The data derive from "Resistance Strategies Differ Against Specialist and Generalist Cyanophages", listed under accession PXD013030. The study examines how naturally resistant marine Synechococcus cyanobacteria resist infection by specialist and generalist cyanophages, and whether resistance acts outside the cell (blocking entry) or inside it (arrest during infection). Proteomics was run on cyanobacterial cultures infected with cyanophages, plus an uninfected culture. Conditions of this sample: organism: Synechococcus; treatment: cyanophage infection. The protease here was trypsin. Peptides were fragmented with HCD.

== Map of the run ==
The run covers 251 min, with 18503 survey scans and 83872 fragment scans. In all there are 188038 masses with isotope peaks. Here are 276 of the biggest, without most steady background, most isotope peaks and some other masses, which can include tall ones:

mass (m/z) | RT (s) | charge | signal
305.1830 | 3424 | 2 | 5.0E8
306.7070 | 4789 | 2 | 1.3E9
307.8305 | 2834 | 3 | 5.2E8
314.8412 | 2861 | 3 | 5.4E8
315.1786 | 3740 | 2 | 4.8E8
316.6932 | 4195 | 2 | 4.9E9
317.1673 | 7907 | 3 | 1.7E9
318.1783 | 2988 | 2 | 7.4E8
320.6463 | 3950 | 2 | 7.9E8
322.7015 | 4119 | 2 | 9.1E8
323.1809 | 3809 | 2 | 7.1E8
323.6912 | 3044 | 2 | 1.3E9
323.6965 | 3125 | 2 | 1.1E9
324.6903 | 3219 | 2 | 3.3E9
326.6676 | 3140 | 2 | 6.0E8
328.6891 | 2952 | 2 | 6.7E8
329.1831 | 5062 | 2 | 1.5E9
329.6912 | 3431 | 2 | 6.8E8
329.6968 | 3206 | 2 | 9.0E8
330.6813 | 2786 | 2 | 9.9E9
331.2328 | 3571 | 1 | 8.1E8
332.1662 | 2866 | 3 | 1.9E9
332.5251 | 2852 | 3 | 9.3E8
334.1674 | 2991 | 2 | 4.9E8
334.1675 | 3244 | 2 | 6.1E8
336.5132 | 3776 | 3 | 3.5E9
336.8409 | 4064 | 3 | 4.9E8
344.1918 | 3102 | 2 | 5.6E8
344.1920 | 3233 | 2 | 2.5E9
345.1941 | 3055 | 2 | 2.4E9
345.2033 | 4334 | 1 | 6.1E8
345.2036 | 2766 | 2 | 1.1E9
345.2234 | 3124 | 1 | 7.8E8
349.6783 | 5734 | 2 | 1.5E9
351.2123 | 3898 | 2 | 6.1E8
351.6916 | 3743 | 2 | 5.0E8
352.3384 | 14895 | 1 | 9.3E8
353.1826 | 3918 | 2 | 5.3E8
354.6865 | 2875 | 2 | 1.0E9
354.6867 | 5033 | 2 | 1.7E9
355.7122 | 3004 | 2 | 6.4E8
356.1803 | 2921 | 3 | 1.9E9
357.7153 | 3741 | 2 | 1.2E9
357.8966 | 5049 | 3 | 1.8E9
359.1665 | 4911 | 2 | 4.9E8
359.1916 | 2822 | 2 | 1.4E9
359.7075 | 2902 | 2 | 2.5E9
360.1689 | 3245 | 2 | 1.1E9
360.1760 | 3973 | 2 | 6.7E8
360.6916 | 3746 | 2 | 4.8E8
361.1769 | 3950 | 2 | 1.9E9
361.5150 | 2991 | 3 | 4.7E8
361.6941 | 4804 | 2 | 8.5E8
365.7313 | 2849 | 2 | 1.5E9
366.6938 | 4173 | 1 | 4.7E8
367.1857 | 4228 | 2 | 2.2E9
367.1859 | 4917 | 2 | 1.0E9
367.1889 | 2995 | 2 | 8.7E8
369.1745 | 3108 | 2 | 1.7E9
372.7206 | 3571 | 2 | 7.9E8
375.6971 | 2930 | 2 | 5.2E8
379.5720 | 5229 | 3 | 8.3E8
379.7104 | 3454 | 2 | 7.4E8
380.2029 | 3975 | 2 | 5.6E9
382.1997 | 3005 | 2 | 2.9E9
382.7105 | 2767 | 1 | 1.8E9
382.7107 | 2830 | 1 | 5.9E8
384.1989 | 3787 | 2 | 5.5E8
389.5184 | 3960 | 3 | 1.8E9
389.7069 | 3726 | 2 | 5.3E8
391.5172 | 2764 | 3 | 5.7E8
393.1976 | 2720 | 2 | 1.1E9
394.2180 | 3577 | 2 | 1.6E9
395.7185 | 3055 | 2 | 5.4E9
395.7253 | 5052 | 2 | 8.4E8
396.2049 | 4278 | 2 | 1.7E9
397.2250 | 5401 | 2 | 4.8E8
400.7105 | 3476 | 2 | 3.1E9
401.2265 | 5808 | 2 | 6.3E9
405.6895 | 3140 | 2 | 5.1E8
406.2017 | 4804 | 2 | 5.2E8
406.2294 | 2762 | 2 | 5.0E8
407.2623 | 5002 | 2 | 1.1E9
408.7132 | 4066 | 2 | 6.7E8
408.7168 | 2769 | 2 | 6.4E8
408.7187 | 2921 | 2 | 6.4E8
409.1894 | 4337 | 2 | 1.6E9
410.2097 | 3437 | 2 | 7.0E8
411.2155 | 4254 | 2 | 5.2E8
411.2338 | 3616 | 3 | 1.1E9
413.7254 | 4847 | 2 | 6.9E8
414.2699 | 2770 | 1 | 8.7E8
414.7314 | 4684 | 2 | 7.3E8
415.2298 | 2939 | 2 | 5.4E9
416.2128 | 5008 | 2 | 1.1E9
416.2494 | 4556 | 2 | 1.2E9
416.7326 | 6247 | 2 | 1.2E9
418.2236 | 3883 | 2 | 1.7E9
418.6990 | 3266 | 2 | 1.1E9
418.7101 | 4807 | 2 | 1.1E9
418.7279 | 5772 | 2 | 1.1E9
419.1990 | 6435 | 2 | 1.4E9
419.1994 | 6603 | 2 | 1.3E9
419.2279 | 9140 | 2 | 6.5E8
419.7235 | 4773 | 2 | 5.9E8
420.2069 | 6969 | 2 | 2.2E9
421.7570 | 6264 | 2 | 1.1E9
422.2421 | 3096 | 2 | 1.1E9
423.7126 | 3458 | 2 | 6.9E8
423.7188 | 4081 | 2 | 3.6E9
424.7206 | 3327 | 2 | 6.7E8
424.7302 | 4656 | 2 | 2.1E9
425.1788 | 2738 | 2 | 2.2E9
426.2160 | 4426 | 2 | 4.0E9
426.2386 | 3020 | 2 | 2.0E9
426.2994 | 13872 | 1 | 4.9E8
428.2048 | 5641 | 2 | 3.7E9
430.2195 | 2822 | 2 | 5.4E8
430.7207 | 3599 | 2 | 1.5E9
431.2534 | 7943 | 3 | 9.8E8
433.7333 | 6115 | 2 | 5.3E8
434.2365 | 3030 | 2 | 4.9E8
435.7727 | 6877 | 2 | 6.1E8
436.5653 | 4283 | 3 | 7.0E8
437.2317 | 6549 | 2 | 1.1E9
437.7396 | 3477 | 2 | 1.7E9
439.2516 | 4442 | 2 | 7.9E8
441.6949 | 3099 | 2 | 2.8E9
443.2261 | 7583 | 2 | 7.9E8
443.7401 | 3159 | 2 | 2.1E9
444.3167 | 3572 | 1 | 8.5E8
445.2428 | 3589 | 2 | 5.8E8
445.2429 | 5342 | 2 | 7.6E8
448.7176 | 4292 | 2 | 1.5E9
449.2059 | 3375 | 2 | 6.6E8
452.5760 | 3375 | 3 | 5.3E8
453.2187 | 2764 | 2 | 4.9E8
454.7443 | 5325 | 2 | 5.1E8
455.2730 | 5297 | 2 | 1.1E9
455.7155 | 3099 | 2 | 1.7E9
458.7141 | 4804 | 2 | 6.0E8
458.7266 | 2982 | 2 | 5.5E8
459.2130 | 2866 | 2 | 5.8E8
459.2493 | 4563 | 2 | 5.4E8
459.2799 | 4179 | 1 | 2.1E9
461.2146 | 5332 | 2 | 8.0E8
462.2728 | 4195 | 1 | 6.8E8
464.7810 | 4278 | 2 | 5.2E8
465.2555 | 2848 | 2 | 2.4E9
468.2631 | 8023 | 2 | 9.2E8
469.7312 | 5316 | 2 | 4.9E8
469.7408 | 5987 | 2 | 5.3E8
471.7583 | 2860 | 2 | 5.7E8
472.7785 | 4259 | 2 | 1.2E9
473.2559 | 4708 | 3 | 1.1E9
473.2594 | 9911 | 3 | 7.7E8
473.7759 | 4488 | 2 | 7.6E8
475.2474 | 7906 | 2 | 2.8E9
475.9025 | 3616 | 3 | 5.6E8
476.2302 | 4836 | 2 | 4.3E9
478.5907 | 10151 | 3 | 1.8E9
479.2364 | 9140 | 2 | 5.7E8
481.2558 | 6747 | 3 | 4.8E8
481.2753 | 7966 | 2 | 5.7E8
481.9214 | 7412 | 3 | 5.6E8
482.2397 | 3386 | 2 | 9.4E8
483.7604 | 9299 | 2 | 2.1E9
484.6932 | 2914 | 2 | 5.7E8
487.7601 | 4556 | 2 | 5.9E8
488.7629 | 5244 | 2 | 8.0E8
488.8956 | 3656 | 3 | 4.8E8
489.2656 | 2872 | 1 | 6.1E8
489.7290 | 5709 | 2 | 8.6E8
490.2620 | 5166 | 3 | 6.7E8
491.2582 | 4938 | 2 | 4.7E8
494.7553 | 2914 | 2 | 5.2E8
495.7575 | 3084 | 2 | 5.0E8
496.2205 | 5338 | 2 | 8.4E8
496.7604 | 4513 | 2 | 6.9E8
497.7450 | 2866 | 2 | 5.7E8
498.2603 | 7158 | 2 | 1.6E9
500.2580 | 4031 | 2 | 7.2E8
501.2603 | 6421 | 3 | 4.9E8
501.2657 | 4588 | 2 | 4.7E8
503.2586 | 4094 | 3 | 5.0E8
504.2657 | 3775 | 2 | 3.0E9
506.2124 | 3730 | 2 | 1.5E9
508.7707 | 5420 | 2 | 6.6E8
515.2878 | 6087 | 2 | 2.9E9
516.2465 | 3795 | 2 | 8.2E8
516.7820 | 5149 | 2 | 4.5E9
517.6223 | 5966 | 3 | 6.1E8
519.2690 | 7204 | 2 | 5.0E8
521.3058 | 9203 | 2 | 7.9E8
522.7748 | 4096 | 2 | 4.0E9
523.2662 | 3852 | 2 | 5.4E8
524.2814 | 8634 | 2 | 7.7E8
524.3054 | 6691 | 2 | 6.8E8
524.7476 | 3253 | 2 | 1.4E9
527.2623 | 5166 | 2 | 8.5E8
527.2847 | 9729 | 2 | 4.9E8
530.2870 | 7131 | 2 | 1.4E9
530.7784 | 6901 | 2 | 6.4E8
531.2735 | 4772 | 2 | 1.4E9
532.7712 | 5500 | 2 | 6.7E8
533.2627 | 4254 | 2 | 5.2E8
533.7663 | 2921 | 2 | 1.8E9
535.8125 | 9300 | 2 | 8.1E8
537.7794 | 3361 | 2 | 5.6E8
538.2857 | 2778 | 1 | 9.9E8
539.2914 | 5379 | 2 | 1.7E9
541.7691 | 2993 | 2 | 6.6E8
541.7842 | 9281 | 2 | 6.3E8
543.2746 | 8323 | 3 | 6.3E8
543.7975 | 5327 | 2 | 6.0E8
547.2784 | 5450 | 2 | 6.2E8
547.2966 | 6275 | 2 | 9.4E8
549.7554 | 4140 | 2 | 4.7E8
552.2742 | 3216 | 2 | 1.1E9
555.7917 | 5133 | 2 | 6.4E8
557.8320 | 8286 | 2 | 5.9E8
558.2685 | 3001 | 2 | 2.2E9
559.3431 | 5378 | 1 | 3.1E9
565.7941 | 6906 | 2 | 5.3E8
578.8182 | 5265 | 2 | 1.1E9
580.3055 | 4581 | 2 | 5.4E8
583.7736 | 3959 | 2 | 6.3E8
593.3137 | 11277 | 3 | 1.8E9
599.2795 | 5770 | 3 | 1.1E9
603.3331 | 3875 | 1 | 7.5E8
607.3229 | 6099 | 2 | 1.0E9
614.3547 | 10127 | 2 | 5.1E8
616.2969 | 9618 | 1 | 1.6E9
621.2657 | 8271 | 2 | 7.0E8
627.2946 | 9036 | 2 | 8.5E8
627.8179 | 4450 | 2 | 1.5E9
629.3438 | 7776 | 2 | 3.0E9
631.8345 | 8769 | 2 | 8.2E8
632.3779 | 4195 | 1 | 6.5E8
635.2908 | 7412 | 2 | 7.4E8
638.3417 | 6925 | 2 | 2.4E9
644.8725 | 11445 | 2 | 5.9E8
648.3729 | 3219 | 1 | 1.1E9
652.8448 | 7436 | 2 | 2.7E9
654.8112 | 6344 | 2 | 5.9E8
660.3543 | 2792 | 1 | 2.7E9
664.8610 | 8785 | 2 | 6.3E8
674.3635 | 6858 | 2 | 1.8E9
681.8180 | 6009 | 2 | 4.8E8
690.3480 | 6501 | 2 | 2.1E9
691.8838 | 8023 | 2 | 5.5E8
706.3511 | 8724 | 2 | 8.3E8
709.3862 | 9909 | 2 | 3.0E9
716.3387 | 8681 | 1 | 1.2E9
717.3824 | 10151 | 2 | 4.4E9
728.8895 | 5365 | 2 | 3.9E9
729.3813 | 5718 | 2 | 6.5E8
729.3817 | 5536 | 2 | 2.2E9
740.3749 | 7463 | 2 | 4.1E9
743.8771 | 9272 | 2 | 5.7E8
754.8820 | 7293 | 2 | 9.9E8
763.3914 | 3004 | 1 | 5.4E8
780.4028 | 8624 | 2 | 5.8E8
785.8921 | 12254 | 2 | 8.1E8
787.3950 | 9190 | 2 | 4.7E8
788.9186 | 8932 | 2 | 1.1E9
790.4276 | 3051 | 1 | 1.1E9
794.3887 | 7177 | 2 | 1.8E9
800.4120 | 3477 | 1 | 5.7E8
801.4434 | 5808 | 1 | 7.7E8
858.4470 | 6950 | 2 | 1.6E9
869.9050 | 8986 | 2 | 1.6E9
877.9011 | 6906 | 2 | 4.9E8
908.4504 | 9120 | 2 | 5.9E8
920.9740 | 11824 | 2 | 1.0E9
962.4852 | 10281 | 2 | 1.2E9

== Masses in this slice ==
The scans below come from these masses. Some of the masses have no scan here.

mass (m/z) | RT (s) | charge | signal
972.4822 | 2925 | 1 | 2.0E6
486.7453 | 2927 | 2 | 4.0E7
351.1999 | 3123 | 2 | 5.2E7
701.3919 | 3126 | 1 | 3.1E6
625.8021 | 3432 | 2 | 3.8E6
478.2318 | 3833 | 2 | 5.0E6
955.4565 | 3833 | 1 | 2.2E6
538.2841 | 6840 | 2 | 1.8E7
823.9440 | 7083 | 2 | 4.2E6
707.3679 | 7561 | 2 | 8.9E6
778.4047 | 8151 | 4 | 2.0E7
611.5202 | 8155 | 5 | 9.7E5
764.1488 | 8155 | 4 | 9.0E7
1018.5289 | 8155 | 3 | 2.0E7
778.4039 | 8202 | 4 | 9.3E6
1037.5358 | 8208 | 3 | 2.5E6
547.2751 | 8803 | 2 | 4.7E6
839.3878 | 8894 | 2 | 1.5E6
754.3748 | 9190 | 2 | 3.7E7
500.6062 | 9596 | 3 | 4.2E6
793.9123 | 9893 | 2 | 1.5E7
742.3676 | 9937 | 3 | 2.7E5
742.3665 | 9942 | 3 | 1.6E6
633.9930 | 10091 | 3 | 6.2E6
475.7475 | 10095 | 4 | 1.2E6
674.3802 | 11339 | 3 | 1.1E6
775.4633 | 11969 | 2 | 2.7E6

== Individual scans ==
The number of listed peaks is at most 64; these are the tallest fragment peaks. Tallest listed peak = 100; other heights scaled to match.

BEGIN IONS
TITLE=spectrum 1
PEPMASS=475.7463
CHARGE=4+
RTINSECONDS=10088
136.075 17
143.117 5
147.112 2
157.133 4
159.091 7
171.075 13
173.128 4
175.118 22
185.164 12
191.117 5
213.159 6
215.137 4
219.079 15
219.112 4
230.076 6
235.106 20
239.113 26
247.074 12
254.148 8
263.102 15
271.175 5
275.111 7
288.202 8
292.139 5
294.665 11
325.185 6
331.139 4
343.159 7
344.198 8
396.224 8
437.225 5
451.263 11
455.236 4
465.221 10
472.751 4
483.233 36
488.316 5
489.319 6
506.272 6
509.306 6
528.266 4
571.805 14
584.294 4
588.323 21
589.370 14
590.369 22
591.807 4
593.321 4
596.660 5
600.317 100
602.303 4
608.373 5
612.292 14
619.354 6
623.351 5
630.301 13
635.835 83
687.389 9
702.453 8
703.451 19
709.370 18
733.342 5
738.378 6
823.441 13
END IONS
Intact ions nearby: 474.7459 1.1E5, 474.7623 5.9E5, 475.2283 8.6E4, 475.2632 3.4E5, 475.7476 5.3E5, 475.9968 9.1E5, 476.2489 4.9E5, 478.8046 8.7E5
Potential peptides: {"HTPFFAGYRPQFYIR": "99%"}
Peaks accounted for:
imm. Y: 136.075
y1+: 175.118
FA-CO internal: 191.117
FA internal: 219.112
b2+: 239.113
y2-NH3+: 271.175
y2+: 288.202
y3+: 451.263
a4+: 455.236
b4-H2O+: 465.221
b4+: 483.233
y8++: 571.805
y9-NH3++: 591.807
y9++: 600.317
a5+: 602.303
b5-H2O+: 612.292
b5+: 630.301
y10++: 635.835
y11++: 709.370
y6+: 823.441

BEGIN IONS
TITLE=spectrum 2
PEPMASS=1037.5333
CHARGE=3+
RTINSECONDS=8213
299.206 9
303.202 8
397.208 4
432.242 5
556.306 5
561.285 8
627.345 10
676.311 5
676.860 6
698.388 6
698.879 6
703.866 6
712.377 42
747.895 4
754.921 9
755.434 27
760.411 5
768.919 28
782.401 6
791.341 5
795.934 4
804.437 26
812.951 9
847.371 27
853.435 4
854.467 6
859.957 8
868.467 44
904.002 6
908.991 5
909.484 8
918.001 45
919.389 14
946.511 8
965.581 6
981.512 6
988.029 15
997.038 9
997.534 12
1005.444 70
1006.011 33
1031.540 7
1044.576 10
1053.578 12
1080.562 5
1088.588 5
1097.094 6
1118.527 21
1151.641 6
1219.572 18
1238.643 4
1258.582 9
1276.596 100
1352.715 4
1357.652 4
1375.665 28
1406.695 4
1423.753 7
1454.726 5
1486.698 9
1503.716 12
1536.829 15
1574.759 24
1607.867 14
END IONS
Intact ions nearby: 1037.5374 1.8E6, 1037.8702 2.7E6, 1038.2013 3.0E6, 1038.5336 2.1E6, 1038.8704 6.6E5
Potential peptides: {"IK(cam)EQAKPIADSNAIAQVGTISAGNDEEVGK": "40%", "(cam)-IKEQAKPIADSNAIAQVGTISAGNDEEVGK": "30%", "something else": "30%"}
Peaks accounted for under the best match:
b2+: 299.206
y3+: 303.202
PIAD internal: 397.208
y4+: 432.242
b4+: 556.306
y5+: 561.285
b5+: 627.345
y6+: 676.311
b12++: 676.860
b13-NH3++: 703.866
b13++: 712.377
b6+: 755.434
b14-NH3++: 760.411
b14++: 768.919
b15++: 804.437
y8+: 847.371
b16-NH3++: 859.957
b16++: 868.467
b17-H2O++: 908.991
b17-NH3++: 909.484
b17++: 918.001
b18++: 946.511
b8+: 965.581
b19-H2O++: 988.029
b19++: 997.038
b19++ iso1: 997.534
y10+: 1005.444
b20-H2O++: 1044.576
b20++: 1053.578
b21-NH3++: 1088.588
b21++: 1097.094
y11+: 1118.527
b10+: 1151.641
y12+: 1219.572
y13-H2O+: 1258.582
y13+: 1276.596
b12+: 1352.715
y14-H2O+: 1357.652
y14+: 1375.665
y28++: 1406.695
b13+: 1423.753
y15-NH3+: 1486.698
y15+: 1503.716
b14+: 1536.829
y16+: 1574.759
b15+: 1607.867

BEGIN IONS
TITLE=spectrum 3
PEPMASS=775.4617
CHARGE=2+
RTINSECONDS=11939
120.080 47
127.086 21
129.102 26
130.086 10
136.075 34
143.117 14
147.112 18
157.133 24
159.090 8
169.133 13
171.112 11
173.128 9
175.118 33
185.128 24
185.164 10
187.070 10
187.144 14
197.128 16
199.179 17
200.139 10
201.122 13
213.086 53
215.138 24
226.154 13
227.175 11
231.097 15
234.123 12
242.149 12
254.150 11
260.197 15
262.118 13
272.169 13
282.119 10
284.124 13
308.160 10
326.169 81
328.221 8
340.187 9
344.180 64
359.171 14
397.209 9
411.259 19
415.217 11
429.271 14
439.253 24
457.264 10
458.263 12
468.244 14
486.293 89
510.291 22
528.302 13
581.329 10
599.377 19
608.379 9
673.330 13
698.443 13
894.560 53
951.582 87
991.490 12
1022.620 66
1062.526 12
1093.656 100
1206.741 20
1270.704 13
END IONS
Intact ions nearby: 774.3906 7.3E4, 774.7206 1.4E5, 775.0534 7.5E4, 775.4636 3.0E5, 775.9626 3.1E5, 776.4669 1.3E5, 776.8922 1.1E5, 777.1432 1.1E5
Potential peptides: {"ETLIAAGPVVLPELK": "99%"}
Peaks accounted for:
y1-H2O+: 129.102
y1-NH3+: 130.086
y1+: 147.112
IA-CO internal: 157.133
PV-CO internal: 169.133
IA internal: 185.128
TL-CO internal: 187.144
PV internal: 197.128
LI-CO internal: 199.179
b2-H2O+: 213.086
TL internal: 215.138
LI internal: 227.175
b2+: 231.097
GPV internal: 254.150
y2+: 260.197
b3-H2O+: 326.169
TLI internal: 328.221
LPE internal: 340.187
b3+: 344.180
a4+: 429.271
b4-H2O+: 439.253
b4+: 457.264
y4+: 486.293
b5-H2O+: 510.291
b5+: 528.302
b6-H2O+: 581.329
y5+: 599.377
y6+: 698.443
y8+: 894.560
y9+: 951.582
y10+: 1022.620
y11+: 1093.656
y12+: 1206.741

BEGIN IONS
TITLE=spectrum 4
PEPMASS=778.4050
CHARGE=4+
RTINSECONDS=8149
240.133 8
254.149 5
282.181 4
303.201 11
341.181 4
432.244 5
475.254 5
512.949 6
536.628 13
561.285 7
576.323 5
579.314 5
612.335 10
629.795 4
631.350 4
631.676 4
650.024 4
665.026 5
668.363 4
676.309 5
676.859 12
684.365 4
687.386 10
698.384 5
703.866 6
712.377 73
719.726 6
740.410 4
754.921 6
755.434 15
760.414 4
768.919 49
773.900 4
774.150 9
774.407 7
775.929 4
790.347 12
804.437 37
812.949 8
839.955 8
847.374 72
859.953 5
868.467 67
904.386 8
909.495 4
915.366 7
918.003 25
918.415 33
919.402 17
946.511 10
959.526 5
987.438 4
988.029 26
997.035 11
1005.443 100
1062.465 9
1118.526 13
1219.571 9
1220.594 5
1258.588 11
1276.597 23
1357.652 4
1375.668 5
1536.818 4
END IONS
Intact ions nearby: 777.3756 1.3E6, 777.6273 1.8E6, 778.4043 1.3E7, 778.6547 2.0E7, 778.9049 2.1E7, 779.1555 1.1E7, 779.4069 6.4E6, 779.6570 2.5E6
Potential peptides: {"IK(cam)EQAKPIADSNAIAQVGTISAGNDEEVGK": "45%", "IKEQAK(cam)PIADSNAIAQVGTISAGNDEEVGK": "20%", "(cam)-IKEQAKPIADSNAIAQVGTISAGNDEEVGK": "5%", "something else": "30%"}
Peaks accounted for under the best match:
b2-NH3+: 282.181
y3+: 303.201
y4+: 432.244
b13+++: 475.254
b14+++: 512.949
b15+++: 536.628
y5+: 561.285
b10++: 576.323
b16+++: 579.314
b17+++: 612.335
y13-H2O++: 629.795
b18+++: 631.350
b19+++: 665.026
y6+: 676.309
b12++: 676.859
b13-NH3++: 703.866
b13++: 712.377
b6+: 755.434
b14++: 768.919
parent-H2O++++: 773.900
parent-NH3++++: 774.150
parent-NH3++++ iso1: 774.407
y7+: 790.347
b15++: 804.437
y8+: 847.374
b16-NH3++: 859.953
b16++: 868.467
b17-NH3++: 909.495
b17++: 918.003
y9+: 918.415
b18++: 946.511
y10-H2O+: 987.438
b19-H2O++: 988.029
b19++: 997.035
y10+: 1005.443
y11+: 1118.526
y12+: 1219.571
y13-H2O+: 1258.588
y13+: 1276.597
y14-H2O+: 1357.652
y14+: 1375.668
b14+: 1536.818

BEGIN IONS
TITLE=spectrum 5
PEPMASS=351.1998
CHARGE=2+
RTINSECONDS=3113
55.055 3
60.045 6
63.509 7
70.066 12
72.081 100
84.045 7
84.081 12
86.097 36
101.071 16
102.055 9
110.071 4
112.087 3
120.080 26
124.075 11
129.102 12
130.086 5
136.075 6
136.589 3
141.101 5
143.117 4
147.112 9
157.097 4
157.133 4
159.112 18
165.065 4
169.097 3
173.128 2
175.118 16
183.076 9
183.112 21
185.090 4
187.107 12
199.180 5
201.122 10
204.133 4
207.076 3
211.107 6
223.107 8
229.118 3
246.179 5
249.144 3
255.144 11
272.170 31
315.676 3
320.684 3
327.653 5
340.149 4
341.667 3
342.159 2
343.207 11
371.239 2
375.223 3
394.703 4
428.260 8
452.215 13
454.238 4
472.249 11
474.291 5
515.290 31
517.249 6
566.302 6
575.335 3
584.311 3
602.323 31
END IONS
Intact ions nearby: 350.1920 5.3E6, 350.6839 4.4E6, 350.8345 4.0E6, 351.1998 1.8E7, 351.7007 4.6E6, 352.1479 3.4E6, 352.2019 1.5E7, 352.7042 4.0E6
Potential peptides: {"VSSGVPR": "99%"}
Peaks accounted for:
imm. S: 60.045
imm. P: 70.066
imm. V: 72.081
imm. R-NH3: 112.087
GV-CO internal: 129.102
GV internal: 157.097
a2+: 159.112
b2-H2O+: 169.097
y1+: 175.118
b2+: 187.107
y5-H2O++: 249.144
y2-NH3+: 255.144
y2+: 272.170
y3+: 371.239
y4+: 428.260
y5+: 515.290
y6-H2O+: 584.311
y6+: 602.323

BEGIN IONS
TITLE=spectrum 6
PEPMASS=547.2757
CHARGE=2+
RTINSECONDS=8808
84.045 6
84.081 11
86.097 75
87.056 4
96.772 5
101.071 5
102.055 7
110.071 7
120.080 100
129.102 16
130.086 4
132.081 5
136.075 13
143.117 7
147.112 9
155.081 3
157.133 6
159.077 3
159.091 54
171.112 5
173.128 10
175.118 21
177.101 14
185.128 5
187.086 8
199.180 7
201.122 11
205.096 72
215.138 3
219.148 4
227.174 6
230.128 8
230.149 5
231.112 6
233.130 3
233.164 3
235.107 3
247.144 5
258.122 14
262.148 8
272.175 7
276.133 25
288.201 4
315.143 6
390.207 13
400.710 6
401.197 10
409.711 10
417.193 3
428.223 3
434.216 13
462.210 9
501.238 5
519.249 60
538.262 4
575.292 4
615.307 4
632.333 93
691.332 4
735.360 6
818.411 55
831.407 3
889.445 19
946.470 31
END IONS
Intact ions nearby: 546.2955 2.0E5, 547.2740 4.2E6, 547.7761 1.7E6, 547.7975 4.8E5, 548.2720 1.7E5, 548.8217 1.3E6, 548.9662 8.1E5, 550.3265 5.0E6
Potential peptides: {"FGAWLEQSR": "99%"}
Peaks accounted for:
imm. E-H2O: 84.045
imm. L/I: 86.097
imm. Q: 101.071
imm. E: 102.055
imm. F: 120.080
imm. W: 159.091
y1+: 175.118
a2+: 177.101
b2-H2O+: 187.086
b2+: 205.096
b3-H2O+: 258.122
y2+: 262.148
b3+: 276.133
GAW internal: 315.143
y3+: 390.207
y6-NH3++: 401.197
y6++: 409.711
GAWL internal: 428.223
a4+: 434.216
b4+: 462.210
y4-H2O+: 501.238
y4+: 519.249
parent-H2O++: 538.262
b5+: 575.292
y5-NH3+: 615.307
y5+: 632.333
y6+: 818.411
y7+: 889.445
y8+: 946.470

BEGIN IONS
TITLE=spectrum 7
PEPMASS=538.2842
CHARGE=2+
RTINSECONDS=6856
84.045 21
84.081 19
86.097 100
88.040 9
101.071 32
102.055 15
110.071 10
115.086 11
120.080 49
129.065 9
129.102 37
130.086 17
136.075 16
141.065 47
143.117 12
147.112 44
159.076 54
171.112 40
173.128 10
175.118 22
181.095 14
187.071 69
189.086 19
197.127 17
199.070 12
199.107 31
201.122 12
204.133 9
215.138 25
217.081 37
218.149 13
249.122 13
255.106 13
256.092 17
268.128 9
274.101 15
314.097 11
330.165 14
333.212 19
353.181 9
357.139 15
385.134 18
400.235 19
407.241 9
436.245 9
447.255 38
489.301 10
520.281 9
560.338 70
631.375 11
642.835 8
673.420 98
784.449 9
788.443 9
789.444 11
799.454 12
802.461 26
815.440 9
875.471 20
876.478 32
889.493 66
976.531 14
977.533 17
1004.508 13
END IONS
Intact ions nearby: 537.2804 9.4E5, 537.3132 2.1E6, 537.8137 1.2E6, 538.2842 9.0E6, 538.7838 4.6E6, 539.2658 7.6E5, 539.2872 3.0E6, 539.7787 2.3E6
Potential peptides: {"ADSELLNSVK": "99%"}
Peaks accounted for:
imm. E-H2O: 84.045
imm. K-NH3: 84.081
imm. L/I: 86.097
imm. D: 88.040
imm. E: 102.055
y1-H2O+: 129.102
y1-NH3+: 130.086
y1+: 147.112
a2+: 159.076
b2+: 187.071
SE-CO internal: 189.086
SE-H2O internal: 199.070
SE internal: 217.081
b3-H2O+: 256.092
b3+: 274.101
SEL internal: 330.165
y3+: 333.212
b4-H2O+: 385.134
y8-H2O++: 436.245
y4+: 447.255
y5+: 560.338
y6+: 673.420
y7-H2O+: 784.449
y7+: 802.461
y8+: 889.493

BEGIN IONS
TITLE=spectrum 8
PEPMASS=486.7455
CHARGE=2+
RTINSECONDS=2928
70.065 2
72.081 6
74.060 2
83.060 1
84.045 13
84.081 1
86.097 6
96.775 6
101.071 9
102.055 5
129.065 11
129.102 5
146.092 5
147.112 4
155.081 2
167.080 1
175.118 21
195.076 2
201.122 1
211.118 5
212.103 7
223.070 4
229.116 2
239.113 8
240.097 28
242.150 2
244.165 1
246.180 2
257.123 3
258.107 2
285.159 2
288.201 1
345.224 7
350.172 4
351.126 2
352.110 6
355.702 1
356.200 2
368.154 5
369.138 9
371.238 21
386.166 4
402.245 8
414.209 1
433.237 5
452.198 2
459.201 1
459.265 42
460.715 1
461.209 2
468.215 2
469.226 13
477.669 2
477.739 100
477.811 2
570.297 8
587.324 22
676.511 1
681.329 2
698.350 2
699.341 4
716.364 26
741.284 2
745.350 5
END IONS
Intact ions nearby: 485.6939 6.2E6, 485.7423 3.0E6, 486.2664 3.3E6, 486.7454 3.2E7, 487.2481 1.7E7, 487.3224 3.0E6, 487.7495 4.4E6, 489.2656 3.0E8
Potential peptides: {"QQEQGGGIR": "99%"}
Peaks accounted for:
imm. E-H2O: 84.045
imm. L/I: 86.097
a1+: 101.071
imm. E: 102.055
y1+: 175.118
b2-H2O+: 239.113
b2-NH3+: 240.097
b2+: 257.123
QE internal: 258.107
y2+: 288.201
y3+: 345.224
y7-NH3++: 350.172
b3-H2O+: 368.154
b3-NH3+: 369.138
b3+: 386.166
y4+: 402.245
y5+: 459.265
parent-H2O++: 477.739
y6-NH3+: 570.297
y6+: 587.324
y7-H2O+: 698.350
y7-NH3+: 699.341
y7+: 716.364

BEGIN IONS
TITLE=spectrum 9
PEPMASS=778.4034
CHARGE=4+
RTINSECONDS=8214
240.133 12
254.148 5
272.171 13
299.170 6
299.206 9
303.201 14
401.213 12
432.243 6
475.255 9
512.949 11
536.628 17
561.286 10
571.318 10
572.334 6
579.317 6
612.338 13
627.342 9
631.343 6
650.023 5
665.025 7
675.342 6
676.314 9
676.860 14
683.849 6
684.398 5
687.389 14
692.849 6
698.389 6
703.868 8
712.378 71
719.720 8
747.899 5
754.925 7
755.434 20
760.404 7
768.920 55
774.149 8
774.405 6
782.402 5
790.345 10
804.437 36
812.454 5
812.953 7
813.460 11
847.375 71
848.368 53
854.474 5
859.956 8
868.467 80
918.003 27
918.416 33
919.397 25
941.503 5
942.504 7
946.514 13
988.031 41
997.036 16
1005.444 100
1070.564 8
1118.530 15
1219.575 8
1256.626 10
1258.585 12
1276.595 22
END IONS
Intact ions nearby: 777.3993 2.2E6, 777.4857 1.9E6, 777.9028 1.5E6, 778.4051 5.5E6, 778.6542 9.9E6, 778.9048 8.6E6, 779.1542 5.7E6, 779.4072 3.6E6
Potential peptides: {"IK(cam)EQAKPIADSNAIAQVGTISAGNDEEVGK": "60%", "(cam)-IKEQAKPIADSNAIAQVGTISAGNDEEVGK": "10%", "something else": "30%"}
Peaks accounted for under the best match:
NAI internal: 299.170
b2+: 299.206
y3+: 303.201
y4+: 432.243
b13+++: 475.255
b14+++: 512.949
b15+++: 536.628
y5+: 561.286
b16+++: 579.317
b17+++: 612.338
b5+: 627.342
b18+++: 631.343
b19+++: 665.025
y6+: 676.314
b12++: 676.860
b13-NH3++: 703.868
b13++: 712.378
b6+: 755.434
b14-NH3++: 760.404
b14++: 768.920
parent-NH3++++: 774.149
parent-NH3++++ iso1: 774.405
b15++: 804.437
y8+: 847.375
b16-NH3++: 859.956
b16++: 868.467
b17++: 918.003
y9+: 918.416
b18++: 946.514
b19-H2O++: 988.031
b19++: 997.036
y10+: 1005.444
y11+: 1118.530
y12+: 1219.575
y13-H2O+: 1258.585
y13+: 1276.595

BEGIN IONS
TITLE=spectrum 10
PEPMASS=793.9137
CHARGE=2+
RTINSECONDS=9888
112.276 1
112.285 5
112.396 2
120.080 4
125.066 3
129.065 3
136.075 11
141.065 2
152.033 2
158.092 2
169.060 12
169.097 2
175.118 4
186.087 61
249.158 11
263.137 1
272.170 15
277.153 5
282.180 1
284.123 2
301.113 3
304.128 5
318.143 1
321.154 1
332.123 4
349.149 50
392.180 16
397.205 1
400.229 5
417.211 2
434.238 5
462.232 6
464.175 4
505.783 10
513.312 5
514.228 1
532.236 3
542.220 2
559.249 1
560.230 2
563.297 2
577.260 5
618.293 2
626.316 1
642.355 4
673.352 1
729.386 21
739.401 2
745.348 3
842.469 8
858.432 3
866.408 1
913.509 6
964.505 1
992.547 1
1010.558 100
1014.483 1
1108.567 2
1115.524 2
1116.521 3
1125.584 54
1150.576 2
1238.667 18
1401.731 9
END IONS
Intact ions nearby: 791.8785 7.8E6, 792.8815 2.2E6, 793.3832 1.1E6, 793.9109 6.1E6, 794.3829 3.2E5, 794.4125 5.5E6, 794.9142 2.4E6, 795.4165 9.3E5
Potential peptides: {"GQYIDPALSELQPR": "99%"}
Peaks accounted for:
imm. Y: 136.075
a2+: 158.092
b2-NH3+: 169.060
PA internal: 169.097
y1+: 175.118
b2+: 186.087
YI-CO internal: 249.158
y2+: 272.170
YI internal: 277.153
PAL internal: 282.180
DPA internal: 284.123
a3+: 321.154
b3-NH3+: 332.123
b3+: 349.149
YID internal: 392.180
IDPA internal: 397.205
y3+: 400.229
a4+: 434.238
b4+: 462.232
y9++: 505.783
y4+: 513.312
b5-H2O+: 559.249
b5-NH3+: 560.230
y10++: 563.297
b5+: 577.260
y5+: 642.355
y6+: 729.386
b7+: 745.348
y7+: 842.469
b8+: 858.432
y8+: 913.509
y9-H2O+: 992.547
y9+: 1010.558
y10-NH3+: 1108.567
y10+: 1125.584
y11+: 1238.667
y12+: 1401.731

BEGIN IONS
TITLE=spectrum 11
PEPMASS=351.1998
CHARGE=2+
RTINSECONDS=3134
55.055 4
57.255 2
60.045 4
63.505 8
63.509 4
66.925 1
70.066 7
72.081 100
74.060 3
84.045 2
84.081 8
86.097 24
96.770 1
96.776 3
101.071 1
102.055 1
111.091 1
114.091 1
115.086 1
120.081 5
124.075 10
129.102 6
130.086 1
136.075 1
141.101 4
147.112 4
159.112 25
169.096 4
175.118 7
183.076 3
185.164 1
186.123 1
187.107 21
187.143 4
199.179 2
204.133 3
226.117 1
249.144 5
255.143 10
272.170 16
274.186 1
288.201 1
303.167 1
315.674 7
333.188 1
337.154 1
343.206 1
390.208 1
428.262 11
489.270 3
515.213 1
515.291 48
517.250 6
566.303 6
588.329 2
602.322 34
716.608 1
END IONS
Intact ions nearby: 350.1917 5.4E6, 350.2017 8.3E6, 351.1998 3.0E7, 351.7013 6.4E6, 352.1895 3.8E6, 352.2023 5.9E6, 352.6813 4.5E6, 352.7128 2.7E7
The same precursor as scan 5 and at about the same time. Shared peaks include that scan's b2+, y1+, y2+, y4+, y5+ and y6+.
Potential peptides: {"VSSGVPR": "99%"}
Peaks accounted for:
imm. S: 60.045
imm. P: 70.066
imm. V: 72.081
a2+: 159.112
b2-H2O+: 169.096
y1+: 175.118
b2+: 187.107
y5-H2O++: 249.144
y2-NH3+: 255.143
y2+: 272.170
y4+: 428.262
y5+: 515.291
y6+: 602.322

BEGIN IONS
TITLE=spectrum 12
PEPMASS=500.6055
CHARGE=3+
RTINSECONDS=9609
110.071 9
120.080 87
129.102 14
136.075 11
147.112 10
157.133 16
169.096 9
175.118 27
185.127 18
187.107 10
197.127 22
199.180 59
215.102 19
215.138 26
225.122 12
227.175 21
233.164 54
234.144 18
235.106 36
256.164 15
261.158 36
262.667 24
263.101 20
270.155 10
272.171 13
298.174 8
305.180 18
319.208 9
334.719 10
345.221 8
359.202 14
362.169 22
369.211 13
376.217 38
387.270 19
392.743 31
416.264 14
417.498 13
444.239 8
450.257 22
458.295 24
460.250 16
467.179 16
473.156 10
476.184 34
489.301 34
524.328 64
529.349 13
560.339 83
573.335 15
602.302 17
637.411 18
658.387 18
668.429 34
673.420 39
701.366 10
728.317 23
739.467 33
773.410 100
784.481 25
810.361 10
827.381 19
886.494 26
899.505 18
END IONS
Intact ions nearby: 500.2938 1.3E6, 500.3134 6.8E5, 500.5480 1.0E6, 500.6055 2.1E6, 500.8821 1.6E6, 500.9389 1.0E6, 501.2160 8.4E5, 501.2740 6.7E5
Potential peptides: not identified

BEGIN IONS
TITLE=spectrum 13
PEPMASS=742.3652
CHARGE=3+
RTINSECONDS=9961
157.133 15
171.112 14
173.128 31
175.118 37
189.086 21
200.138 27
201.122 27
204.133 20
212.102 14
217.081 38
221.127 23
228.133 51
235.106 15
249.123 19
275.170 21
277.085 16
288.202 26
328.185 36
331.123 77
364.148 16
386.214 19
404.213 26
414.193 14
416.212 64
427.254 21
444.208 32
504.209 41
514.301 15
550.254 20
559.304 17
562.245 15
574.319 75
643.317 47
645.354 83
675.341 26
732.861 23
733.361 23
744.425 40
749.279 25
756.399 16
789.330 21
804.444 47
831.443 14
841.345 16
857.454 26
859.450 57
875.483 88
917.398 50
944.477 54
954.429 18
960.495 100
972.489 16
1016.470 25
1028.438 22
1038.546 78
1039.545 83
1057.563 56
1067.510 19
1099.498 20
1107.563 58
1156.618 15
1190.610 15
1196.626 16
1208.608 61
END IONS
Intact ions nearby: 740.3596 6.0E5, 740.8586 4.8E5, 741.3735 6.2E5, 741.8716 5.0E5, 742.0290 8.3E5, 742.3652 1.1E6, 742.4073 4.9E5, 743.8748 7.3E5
Potential peptides: {"VQM(ox)EPSTQVTFTDVAGIEGAK picked at isotope +1": "99%"}
Peaks accounted for:
a2+: 200.138
y2-NH3+: 201.122
b2+: 228.133
y3+: 275.170
FTD internal: 364.148
y4+: 404.213
PSTQ internal: 414.193
STQV internal: 416.212
b4+: 504.209
y6+: 574.319
y7+: 645.354
y8+: 744.425
y9+: 859.450
b8+: 917.398
y10+: 960.495
b9+: 1016.470
b10-H2O+: 1099.498
y11+: 1107.563
y12-H2O+: 1190.610
y12+: 1208.608

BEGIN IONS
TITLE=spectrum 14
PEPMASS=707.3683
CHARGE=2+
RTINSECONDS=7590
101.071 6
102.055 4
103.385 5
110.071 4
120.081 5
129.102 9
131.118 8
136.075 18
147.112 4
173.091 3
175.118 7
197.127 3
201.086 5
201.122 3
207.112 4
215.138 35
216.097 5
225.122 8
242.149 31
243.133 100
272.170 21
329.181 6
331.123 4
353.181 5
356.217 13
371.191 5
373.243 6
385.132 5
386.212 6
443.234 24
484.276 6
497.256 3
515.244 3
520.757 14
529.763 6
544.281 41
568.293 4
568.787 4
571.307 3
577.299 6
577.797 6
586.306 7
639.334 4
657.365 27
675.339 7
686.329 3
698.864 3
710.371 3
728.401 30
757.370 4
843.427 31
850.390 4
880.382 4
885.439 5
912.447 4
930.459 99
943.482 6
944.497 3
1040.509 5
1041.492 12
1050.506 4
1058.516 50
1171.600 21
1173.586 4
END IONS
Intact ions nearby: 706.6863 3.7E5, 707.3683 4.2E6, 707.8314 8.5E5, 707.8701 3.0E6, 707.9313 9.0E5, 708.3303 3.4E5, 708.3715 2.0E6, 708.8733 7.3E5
Potential peptides: {"LEIQSDALTGNPR": "99%"}
Peaks accounted for:
imm. Q: 101.071
imm. E: 102.055
y1+: 175.118
a2+: 215.138
QS internal: 216.097
b2-H2O+: 225.122
IQ internal: 242.149
b2+: 243.133
y2+: 272.170
IQS internal: 329.181
QSD internal: 331.123
EIQ-H2O internal: 353.181
b3+: 356.217
EIQ internal: 371.191
y3+: 386.212
y4+: 443.234
b4+: 484.276
y10-H2O++: 520.757
y10++: 529.763
y5+: 544.281
b5+: 571.307
y11-H2O++: 577.299
y11-NH3++: 577.797
y11++: 586.306
y6+: 657.365
b6+: 686.329
y7+: 728.401
b7+: 757.370
y8+: 843.427
y9-H2O+: 912.447
y9+: 930.459
y10-H2O+: 1040.509
y10-NH3+: 1041.492
y10+: 1058.516
y11+: 1171.600

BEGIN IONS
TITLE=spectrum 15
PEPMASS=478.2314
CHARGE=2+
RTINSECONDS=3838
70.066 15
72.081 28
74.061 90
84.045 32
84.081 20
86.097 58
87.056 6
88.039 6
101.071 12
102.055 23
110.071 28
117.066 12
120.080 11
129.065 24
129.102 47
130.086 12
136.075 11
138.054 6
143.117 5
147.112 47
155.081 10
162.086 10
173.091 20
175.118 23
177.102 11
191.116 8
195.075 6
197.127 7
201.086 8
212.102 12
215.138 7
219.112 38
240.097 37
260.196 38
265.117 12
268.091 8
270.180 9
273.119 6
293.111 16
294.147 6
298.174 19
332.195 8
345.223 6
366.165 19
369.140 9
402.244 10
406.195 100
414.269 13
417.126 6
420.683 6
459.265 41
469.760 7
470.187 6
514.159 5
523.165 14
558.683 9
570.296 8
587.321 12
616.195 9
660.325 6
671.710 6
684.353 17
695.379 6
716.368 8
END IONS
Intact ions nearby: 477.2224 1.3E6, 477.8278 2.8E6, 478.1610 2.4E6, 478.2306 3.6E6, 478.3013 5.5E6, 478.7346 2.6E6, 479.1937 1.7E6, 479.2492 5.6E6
Relative to scan 8, the neutral mass is about 17.03 Da lighter. Recurring here: that scan's y1+, y3+, y4+, y5+, y6+ and y7+. Shifted by that mass: scan 8's b2+ to 240.097, b3+ to 369.140.
Potential peptides: {"(pyro)-QQEQGGGIR": "99%"}
Peaks accounted for:
a1+: 84.045
imm. L/I: 86.097
imm. Q: 101.071
imm. E: 102.055
y1+: 175.118
a2+: 212.102
b2+: 240.097
y3+: 345.223
b3+: 369.140
y4+: 402.244
y5+: 459.265
y6-NH3+: 570.296
y6+: 587.321
y7+: 716.368

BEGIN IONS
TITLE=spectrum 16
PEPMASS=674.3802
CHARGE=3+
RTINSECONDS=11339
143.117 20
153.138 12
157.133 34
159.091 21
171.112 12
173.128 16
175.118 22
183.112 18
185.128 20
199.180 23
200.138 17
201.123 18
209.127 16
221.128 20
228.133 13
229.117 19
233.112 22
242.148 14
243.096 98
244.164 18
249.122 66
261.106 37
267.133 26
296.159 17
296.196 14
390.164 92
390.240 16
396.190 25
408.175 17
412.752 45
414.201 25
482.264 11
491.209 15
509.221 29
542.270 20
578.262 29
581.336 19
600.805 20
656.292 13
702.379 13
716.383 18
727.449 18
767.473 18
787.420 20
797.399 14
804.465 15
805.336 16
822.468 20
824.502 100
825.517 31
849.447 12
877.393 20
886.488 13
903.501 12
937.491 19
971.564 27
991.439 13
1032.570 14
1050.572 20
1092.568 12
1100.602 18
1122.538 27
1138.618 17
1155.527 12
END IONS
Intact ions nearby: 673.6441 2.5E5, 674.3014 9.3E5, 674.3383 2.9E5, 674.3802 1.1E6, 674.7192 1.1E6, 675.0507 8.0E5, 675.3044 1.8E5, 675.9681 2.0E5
Potential peptides: {"QVIGPVLDVEFPAGKLPK(glut)": "30%", "QVIGPVLDVEFPAGK(glut)LPK": "10%", "something else": "60%"}
Peaks accounted for under the best match:
a2+: 200.138
b2+: 228.133
y7++: 412.752
y6+: 727.449
b8-H2O+: 804.465
b8+: 822.468
y7+: 824.502
y8+: 971.564
b10-H2O+: 1032.570
b10+: 1050.572
y9+: 1100.602

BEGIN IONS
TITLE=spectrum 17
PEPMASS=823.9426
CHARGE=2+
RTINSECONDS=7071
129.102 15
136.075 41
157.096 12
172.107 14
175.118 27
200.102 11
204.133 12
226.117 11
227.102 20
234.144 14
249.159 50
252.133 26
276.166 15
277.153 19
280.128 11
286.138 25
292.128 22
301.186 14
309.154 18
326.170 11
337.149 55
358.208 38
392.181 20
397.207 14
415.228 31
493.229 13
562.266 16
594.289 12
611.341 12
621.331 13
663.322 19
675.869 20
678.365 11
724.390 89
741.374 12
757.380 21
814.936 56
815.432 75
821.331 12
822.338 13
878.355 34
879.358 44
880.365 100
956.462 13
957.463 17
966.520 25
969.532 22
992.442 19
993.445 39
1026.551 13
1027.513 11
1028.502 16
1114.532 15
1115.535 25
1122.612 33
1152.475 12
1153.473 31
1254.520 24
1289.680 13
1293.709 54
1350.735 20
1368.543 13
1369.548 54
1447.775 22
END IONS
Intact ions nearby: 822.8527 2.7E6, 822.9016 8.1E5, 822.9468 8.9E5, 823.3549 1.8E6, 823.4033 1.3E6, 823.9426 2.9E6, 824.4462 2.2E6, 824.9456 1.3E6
Potential peptides: {"QAPEVGVGDK(cam)VLYSK": "60%", "QAPEVGVGD(cam)KVLYSK": "10%", "something else": "30%"}
Peaks accounted for under the best match:
y1-H2O+: 129.102
imm. Y: 136.075
a2+: 172.107
b2+: 200.102
y2+: 234.144
b3-NH3+: 280.128
EVG internal: 286.138
PEV internal: 326.170
y3+: 397.207
y11++: 611.341
y12++: 675.869
y13++: 724.390
parent-H2O++: 814.936
parent-NH3++: 815.432
y8+: 966.520
y10+: 1122.612
y12+: 1350.735
y13+: 1447.775

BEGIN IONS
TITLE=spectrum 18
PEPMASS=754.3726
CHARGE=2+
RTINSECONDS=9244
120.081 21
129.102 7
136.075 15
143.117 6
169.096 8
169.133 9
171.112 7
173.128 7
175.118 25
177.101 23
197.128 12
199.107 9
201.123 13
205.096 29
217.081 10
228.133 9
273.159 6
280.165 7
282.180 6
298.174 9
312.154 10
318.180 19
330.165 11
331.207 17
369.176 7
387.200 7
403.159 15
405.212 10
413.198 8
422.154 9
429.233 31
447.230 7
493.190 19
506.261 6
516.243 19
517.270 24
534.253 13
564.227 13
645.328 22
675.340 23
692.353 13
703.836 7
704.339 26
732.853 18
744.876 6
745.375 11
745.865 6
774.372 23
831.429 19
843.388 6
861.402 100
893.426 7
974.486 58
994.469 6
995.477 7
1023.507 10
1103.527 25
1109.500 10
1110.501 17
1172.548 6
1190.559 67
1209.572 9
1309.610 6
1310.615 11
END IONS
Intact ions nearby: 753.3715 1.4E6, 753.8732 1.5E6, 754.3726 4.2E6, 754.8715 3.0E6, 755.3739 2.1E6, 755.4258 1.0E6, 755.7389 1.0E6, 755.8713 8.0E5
Potential peptides: {"GFISEISEQGEGVR": "99%"}
Peaks accounted for:
imm. F: 120.081
IS-CO internal: 173.128
y1+: 175.118
a2+: 177.101
IS internal: 201.123
b2+: 205.096
SE internal: 217.081
ISE-H2O internal: 312.154
b3+: 318.180
ISE internal: 330.165
y3+: 331.207
b4-H2O+: 387.200
b4+: 405.212
a5+: 506.261
b5-H2O+: 516.243
y5+: 517.270
b5+: 534.253
y6+: 645.328
y7+: 774.372
y8-H2O+: 843.388
y8+: 861.402
y9+: 974.486
y10+: 1103.527
y11-H2O+: 1172.548
y11+: 1190.559

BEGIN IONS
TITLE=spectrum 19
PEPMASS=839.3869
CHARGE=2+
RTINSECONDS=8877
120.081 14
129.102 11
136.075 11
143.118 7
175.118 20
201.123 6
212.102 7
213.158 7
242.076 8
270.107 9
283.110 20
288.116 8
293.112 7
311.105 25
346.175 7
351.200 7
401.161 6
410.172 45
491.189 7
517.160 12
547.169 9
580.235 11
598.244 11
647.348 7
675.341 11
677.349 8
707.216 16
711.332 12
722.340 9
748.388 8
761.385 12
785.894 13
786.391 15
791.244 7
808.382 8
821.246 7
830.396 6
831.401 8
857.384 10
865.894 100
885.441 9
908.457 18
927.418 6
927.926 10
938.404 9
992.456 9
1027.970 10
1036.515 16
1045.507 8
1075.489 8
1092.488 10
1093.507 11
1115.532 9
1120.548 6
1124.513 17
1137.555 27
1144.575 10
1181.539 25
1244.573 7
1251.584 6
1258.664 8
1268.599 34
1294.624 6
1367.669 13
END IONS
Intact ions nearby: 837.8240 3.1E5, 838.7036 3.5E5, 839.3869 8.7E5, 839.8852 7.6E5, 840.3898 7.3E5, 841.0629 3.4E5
Potential peptides: {"M(ox)YVMTQFNSASLNR": "99%"}
Peaks accounted for:
imm. F: 120.081
imm. Y: 136.075
y1+: 175.118
a2+: 283.110
b2+: 311.105
b3-CH4SO+: 346.175
b3+: 410.172
y6+: 647.348
y7+: 761.385
y8+: 908.457
y9+: 1036.515
y10+: 1137.555
y11-NH3+: 1251.584
y11+: 1268.599
y12+: 1367.669

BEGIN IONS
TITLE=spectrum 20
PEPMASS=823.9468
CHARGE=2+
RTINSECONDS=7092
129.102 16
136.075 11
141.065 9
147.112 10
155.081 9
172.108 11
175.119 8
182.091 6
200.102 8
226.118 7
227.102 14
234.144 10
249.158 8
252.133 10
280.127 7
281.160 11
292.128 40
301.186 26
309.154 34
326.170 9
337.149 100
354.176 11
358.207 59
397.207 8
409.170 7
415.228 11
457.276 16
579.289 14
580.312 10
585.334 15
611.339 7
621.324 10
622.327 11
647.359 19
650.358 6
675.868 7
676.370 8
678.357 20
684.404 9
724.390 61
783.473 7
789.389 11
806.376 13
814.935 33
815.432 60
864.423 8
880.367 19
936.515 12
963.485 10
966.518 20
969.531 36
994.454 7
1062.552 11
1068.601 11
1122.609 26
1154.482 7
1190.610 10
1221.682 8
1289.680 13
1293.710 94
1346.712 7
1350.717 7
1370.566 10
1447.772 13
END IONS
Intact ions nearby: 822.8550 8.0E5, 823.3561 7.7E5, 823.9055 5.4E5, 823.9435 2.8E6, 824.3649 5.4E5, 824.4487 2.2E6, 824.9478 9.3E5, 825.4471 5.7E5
Potential peptides: not identified

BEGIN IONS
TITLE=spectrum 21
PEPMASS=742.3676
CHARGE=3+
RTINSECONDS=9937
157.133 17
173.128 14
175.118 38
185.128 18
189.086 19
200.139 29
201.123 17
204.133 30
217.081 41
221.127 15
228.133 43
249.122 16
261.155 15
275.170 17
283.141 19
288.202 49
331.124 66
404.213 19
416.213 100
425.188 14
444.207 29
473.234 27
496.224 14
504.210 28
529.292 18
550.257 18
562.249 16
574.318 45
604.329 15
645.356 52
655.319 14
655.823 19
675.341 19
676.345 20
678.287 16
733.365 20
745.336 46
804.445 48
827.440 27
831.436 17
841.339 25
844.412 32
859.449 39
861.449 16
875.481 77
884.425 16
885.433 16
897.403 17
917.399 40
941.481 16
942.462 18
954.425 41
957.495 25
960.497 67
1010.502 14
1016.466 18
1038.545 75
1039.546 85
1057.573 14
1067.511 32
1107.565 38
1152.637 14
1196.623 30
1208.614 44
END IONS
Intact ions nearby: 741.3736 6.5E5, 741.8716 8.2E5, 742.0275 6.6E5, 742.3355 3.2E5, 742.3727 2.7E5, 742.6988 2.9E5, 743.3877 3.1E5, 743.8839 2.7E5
Potential peptides: {"VQM(ox)EPSTQVTFTDVAGIEGAK picked at isotope +1": "99%"}
Peaks accounted for:
a2+: 200.139
y2-NH3+: 201.123
b2+: 228.133
y3+: 275.170
y4+: 404.213
STQV internal: 416.213
b4+: 504.210
y6+: 574.318
y7+: 645.356
y9+: 859.449
b8+: 917.399
y10+: 960.497
b9+: 1016.466
y11+: 1107.565
y12+: 1208.614

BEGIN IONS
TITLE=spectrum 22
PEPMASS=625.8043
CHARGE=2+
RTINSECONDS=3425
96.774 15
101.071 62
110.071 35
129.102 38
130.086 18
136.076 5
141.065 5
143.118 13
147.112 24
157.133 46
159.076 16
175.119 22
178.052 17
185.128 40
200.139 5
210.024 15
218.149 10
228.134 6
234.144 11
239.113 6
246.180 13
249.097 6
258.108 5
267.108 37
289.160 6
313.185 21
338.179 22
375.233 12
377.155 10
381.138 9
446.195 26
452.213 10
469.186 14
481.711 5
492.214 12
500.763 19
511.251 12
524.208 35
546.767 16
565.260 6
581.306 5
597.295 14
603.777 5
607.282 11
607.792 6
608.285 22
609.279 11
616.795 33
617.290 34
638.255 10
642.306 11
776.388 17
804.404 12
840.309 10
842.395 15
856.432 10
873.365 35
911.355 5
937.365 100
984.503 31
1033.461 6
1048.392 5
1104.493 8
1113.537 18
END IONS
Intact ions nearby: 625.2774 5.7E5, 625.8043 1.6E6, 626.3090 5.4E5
Potential peptides: {"HEQTLAMAHGR": "99%"}
Peaks accounted for:
imm. Q: 101.071
imm. H: 110.071
y1+: 175.119
a2+: 239.113
b2-H2O+: 249.097
b2+: 267.108
b3-H2O+: 377.155
parent-H2O++: 616.795
parent-NH3++: 617.290
y6+: 642.306
y8+: 856.432
y9+: 984.503
y10+: 1113.537

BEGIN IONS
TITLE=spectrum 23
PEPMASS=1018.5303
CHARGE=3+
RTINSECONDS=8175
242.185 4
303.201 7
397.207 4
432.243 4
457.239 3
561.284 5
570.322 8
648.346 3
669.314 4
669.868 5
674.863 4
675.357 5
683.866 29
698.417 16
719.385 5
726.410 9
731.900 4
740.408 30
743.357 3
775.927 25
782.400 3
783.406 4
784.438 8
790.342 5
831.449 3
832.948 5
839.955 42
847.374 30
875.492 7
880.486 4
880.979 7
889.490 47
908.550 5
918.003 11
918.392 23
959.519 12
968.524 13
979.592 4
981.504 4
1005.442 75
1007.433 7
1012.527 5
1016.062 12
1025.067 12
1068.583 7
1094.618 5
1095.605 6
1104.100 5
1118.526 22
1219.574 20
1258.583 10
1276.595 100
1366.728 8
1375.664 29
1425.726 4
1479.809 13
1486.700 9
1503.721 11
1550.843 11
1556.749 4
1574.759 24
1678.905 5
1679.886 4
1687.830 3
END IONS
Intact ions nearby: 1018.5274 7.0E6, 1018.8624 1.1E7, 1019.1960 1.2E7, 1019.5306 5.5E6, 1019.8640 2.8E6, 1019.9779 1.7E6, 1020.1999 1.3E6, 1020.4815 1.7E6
Potential peptides: {"IKEQAKPIADSNAIAQVGTISAGNDEEVGK": "99%"}
Peaks accounted for:
b2+: 242.185
y3+: 303.201
PIAD internal: 397.207
y4+: 432.243
KEQA internal: 457.239
y5+: 561.284
b5+: 570.322
b12++: 648.346
b13-H2O++: 674.863
b13-NH3++: 675.357
b13++: 683.866
b6+: 698.417
b14-NH3++: 731.900
b14++: 740.408
y15-H2O++: 743.357
b15++: 775.927
b16-NH3++: 831.449
b16++: 839.955
y8+: 847.374
b17-H2O++: 880.486
b17-NH3++: 880.979
b17++: 889.490
b8+: 908.550
b18++: 918.003
b19-H2O++: 959.519
b19++: 968.524
b9+: 979.592
y10+: 1005.442
parent-H2O+++: 1012.527
b20-H2O++: 1016.062
b20++: 1025.067
b21++: 1068.583
b10+: 1094.618
b22++: 1104.100
y11+: 1118.526
y12+: 1219.574
y13-H2O+: 1258.583
y13+: 1276.595
b13+: 1366.728
y14+: 1375.664
b28++: 1425.726
b14+: 1479.809
y15-NH3+: 1486.700
y15+: 1503.721
b15+: 1550.843
y16-H2O+: 1556.749
y16+: 1574.759
b16+: 1678.905
y17+: 1687.830

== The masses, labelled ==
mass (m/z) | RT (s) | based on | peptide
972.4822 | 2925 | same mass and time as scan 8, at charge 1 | QQEQGGGIR
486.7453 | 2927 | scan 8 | QQEQGGGIR
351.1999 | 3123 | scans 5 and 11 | VSSGVPR
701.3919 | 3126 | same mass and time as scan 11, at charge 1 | VSSGVPR
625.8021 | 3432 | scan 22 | HEQTLAMAHGR
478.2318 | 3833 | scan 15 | (pyro)-QQEQGGGIR
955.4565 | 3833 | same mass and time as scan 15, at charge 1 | (pyro)-QQEQGGGIR
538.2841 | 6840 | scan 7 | ADSELLNSVK
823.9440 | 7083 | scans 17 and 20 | QAPEVGVGDK(cam)VLYSK (uncertain)
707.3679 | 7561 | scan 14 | LEIQSDALTGNPR
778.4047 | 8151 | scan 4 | IK(cam)EQAKPIADSNAIAQVGTISAGNDEEVGK (only a guess)
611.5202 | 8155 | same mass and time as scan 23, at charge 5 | IKEQAKPIADSNAIAQVGTISAGNDEEVGK
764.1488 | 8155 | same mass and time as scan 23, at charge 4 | IKEQAKPIADSNAIAQVGTISAGNDEEVGK
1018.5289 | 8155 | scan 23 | IKEQAKPIADSNAIAQVGTISAGNDEEVGK
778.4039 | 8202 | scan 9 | IK(cam)EQAKPIADSNAIAQVGTISAGNDEEVGK (uncertain)
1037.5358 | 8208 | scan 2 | IK(cam)EQAKPIADSNAIAQVGTISAGNDEEVGK (only a guess)
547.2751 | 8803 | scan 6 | FGAWLEQSR
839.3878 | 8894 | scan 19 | M(ox)YVMTQFNSASLNR
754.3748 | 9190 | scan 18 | GFISEISEQGEGVR
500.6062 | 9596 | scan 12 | not assigned
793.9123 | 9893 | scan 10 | GQYIDPALSELQPR
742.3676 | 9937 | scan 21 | VQM(ox)EPSTQVTFTDVAGIEGAK picked at isotope +1
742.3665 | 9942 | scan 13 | VQM(ox)EPSTQVTFTDVAGIEGAK picked at isotope +1
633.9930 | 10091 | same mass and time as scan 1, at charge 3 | HTPFFAGYRPQFYIR
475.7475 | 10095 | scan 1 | HTPFFAGYRPQFYIR
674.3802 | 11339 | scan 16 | QVIGPVLDVEFPAGKLPK(glut) (only a guess)
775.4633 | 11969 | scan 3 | ETLIAAGPVVLPELK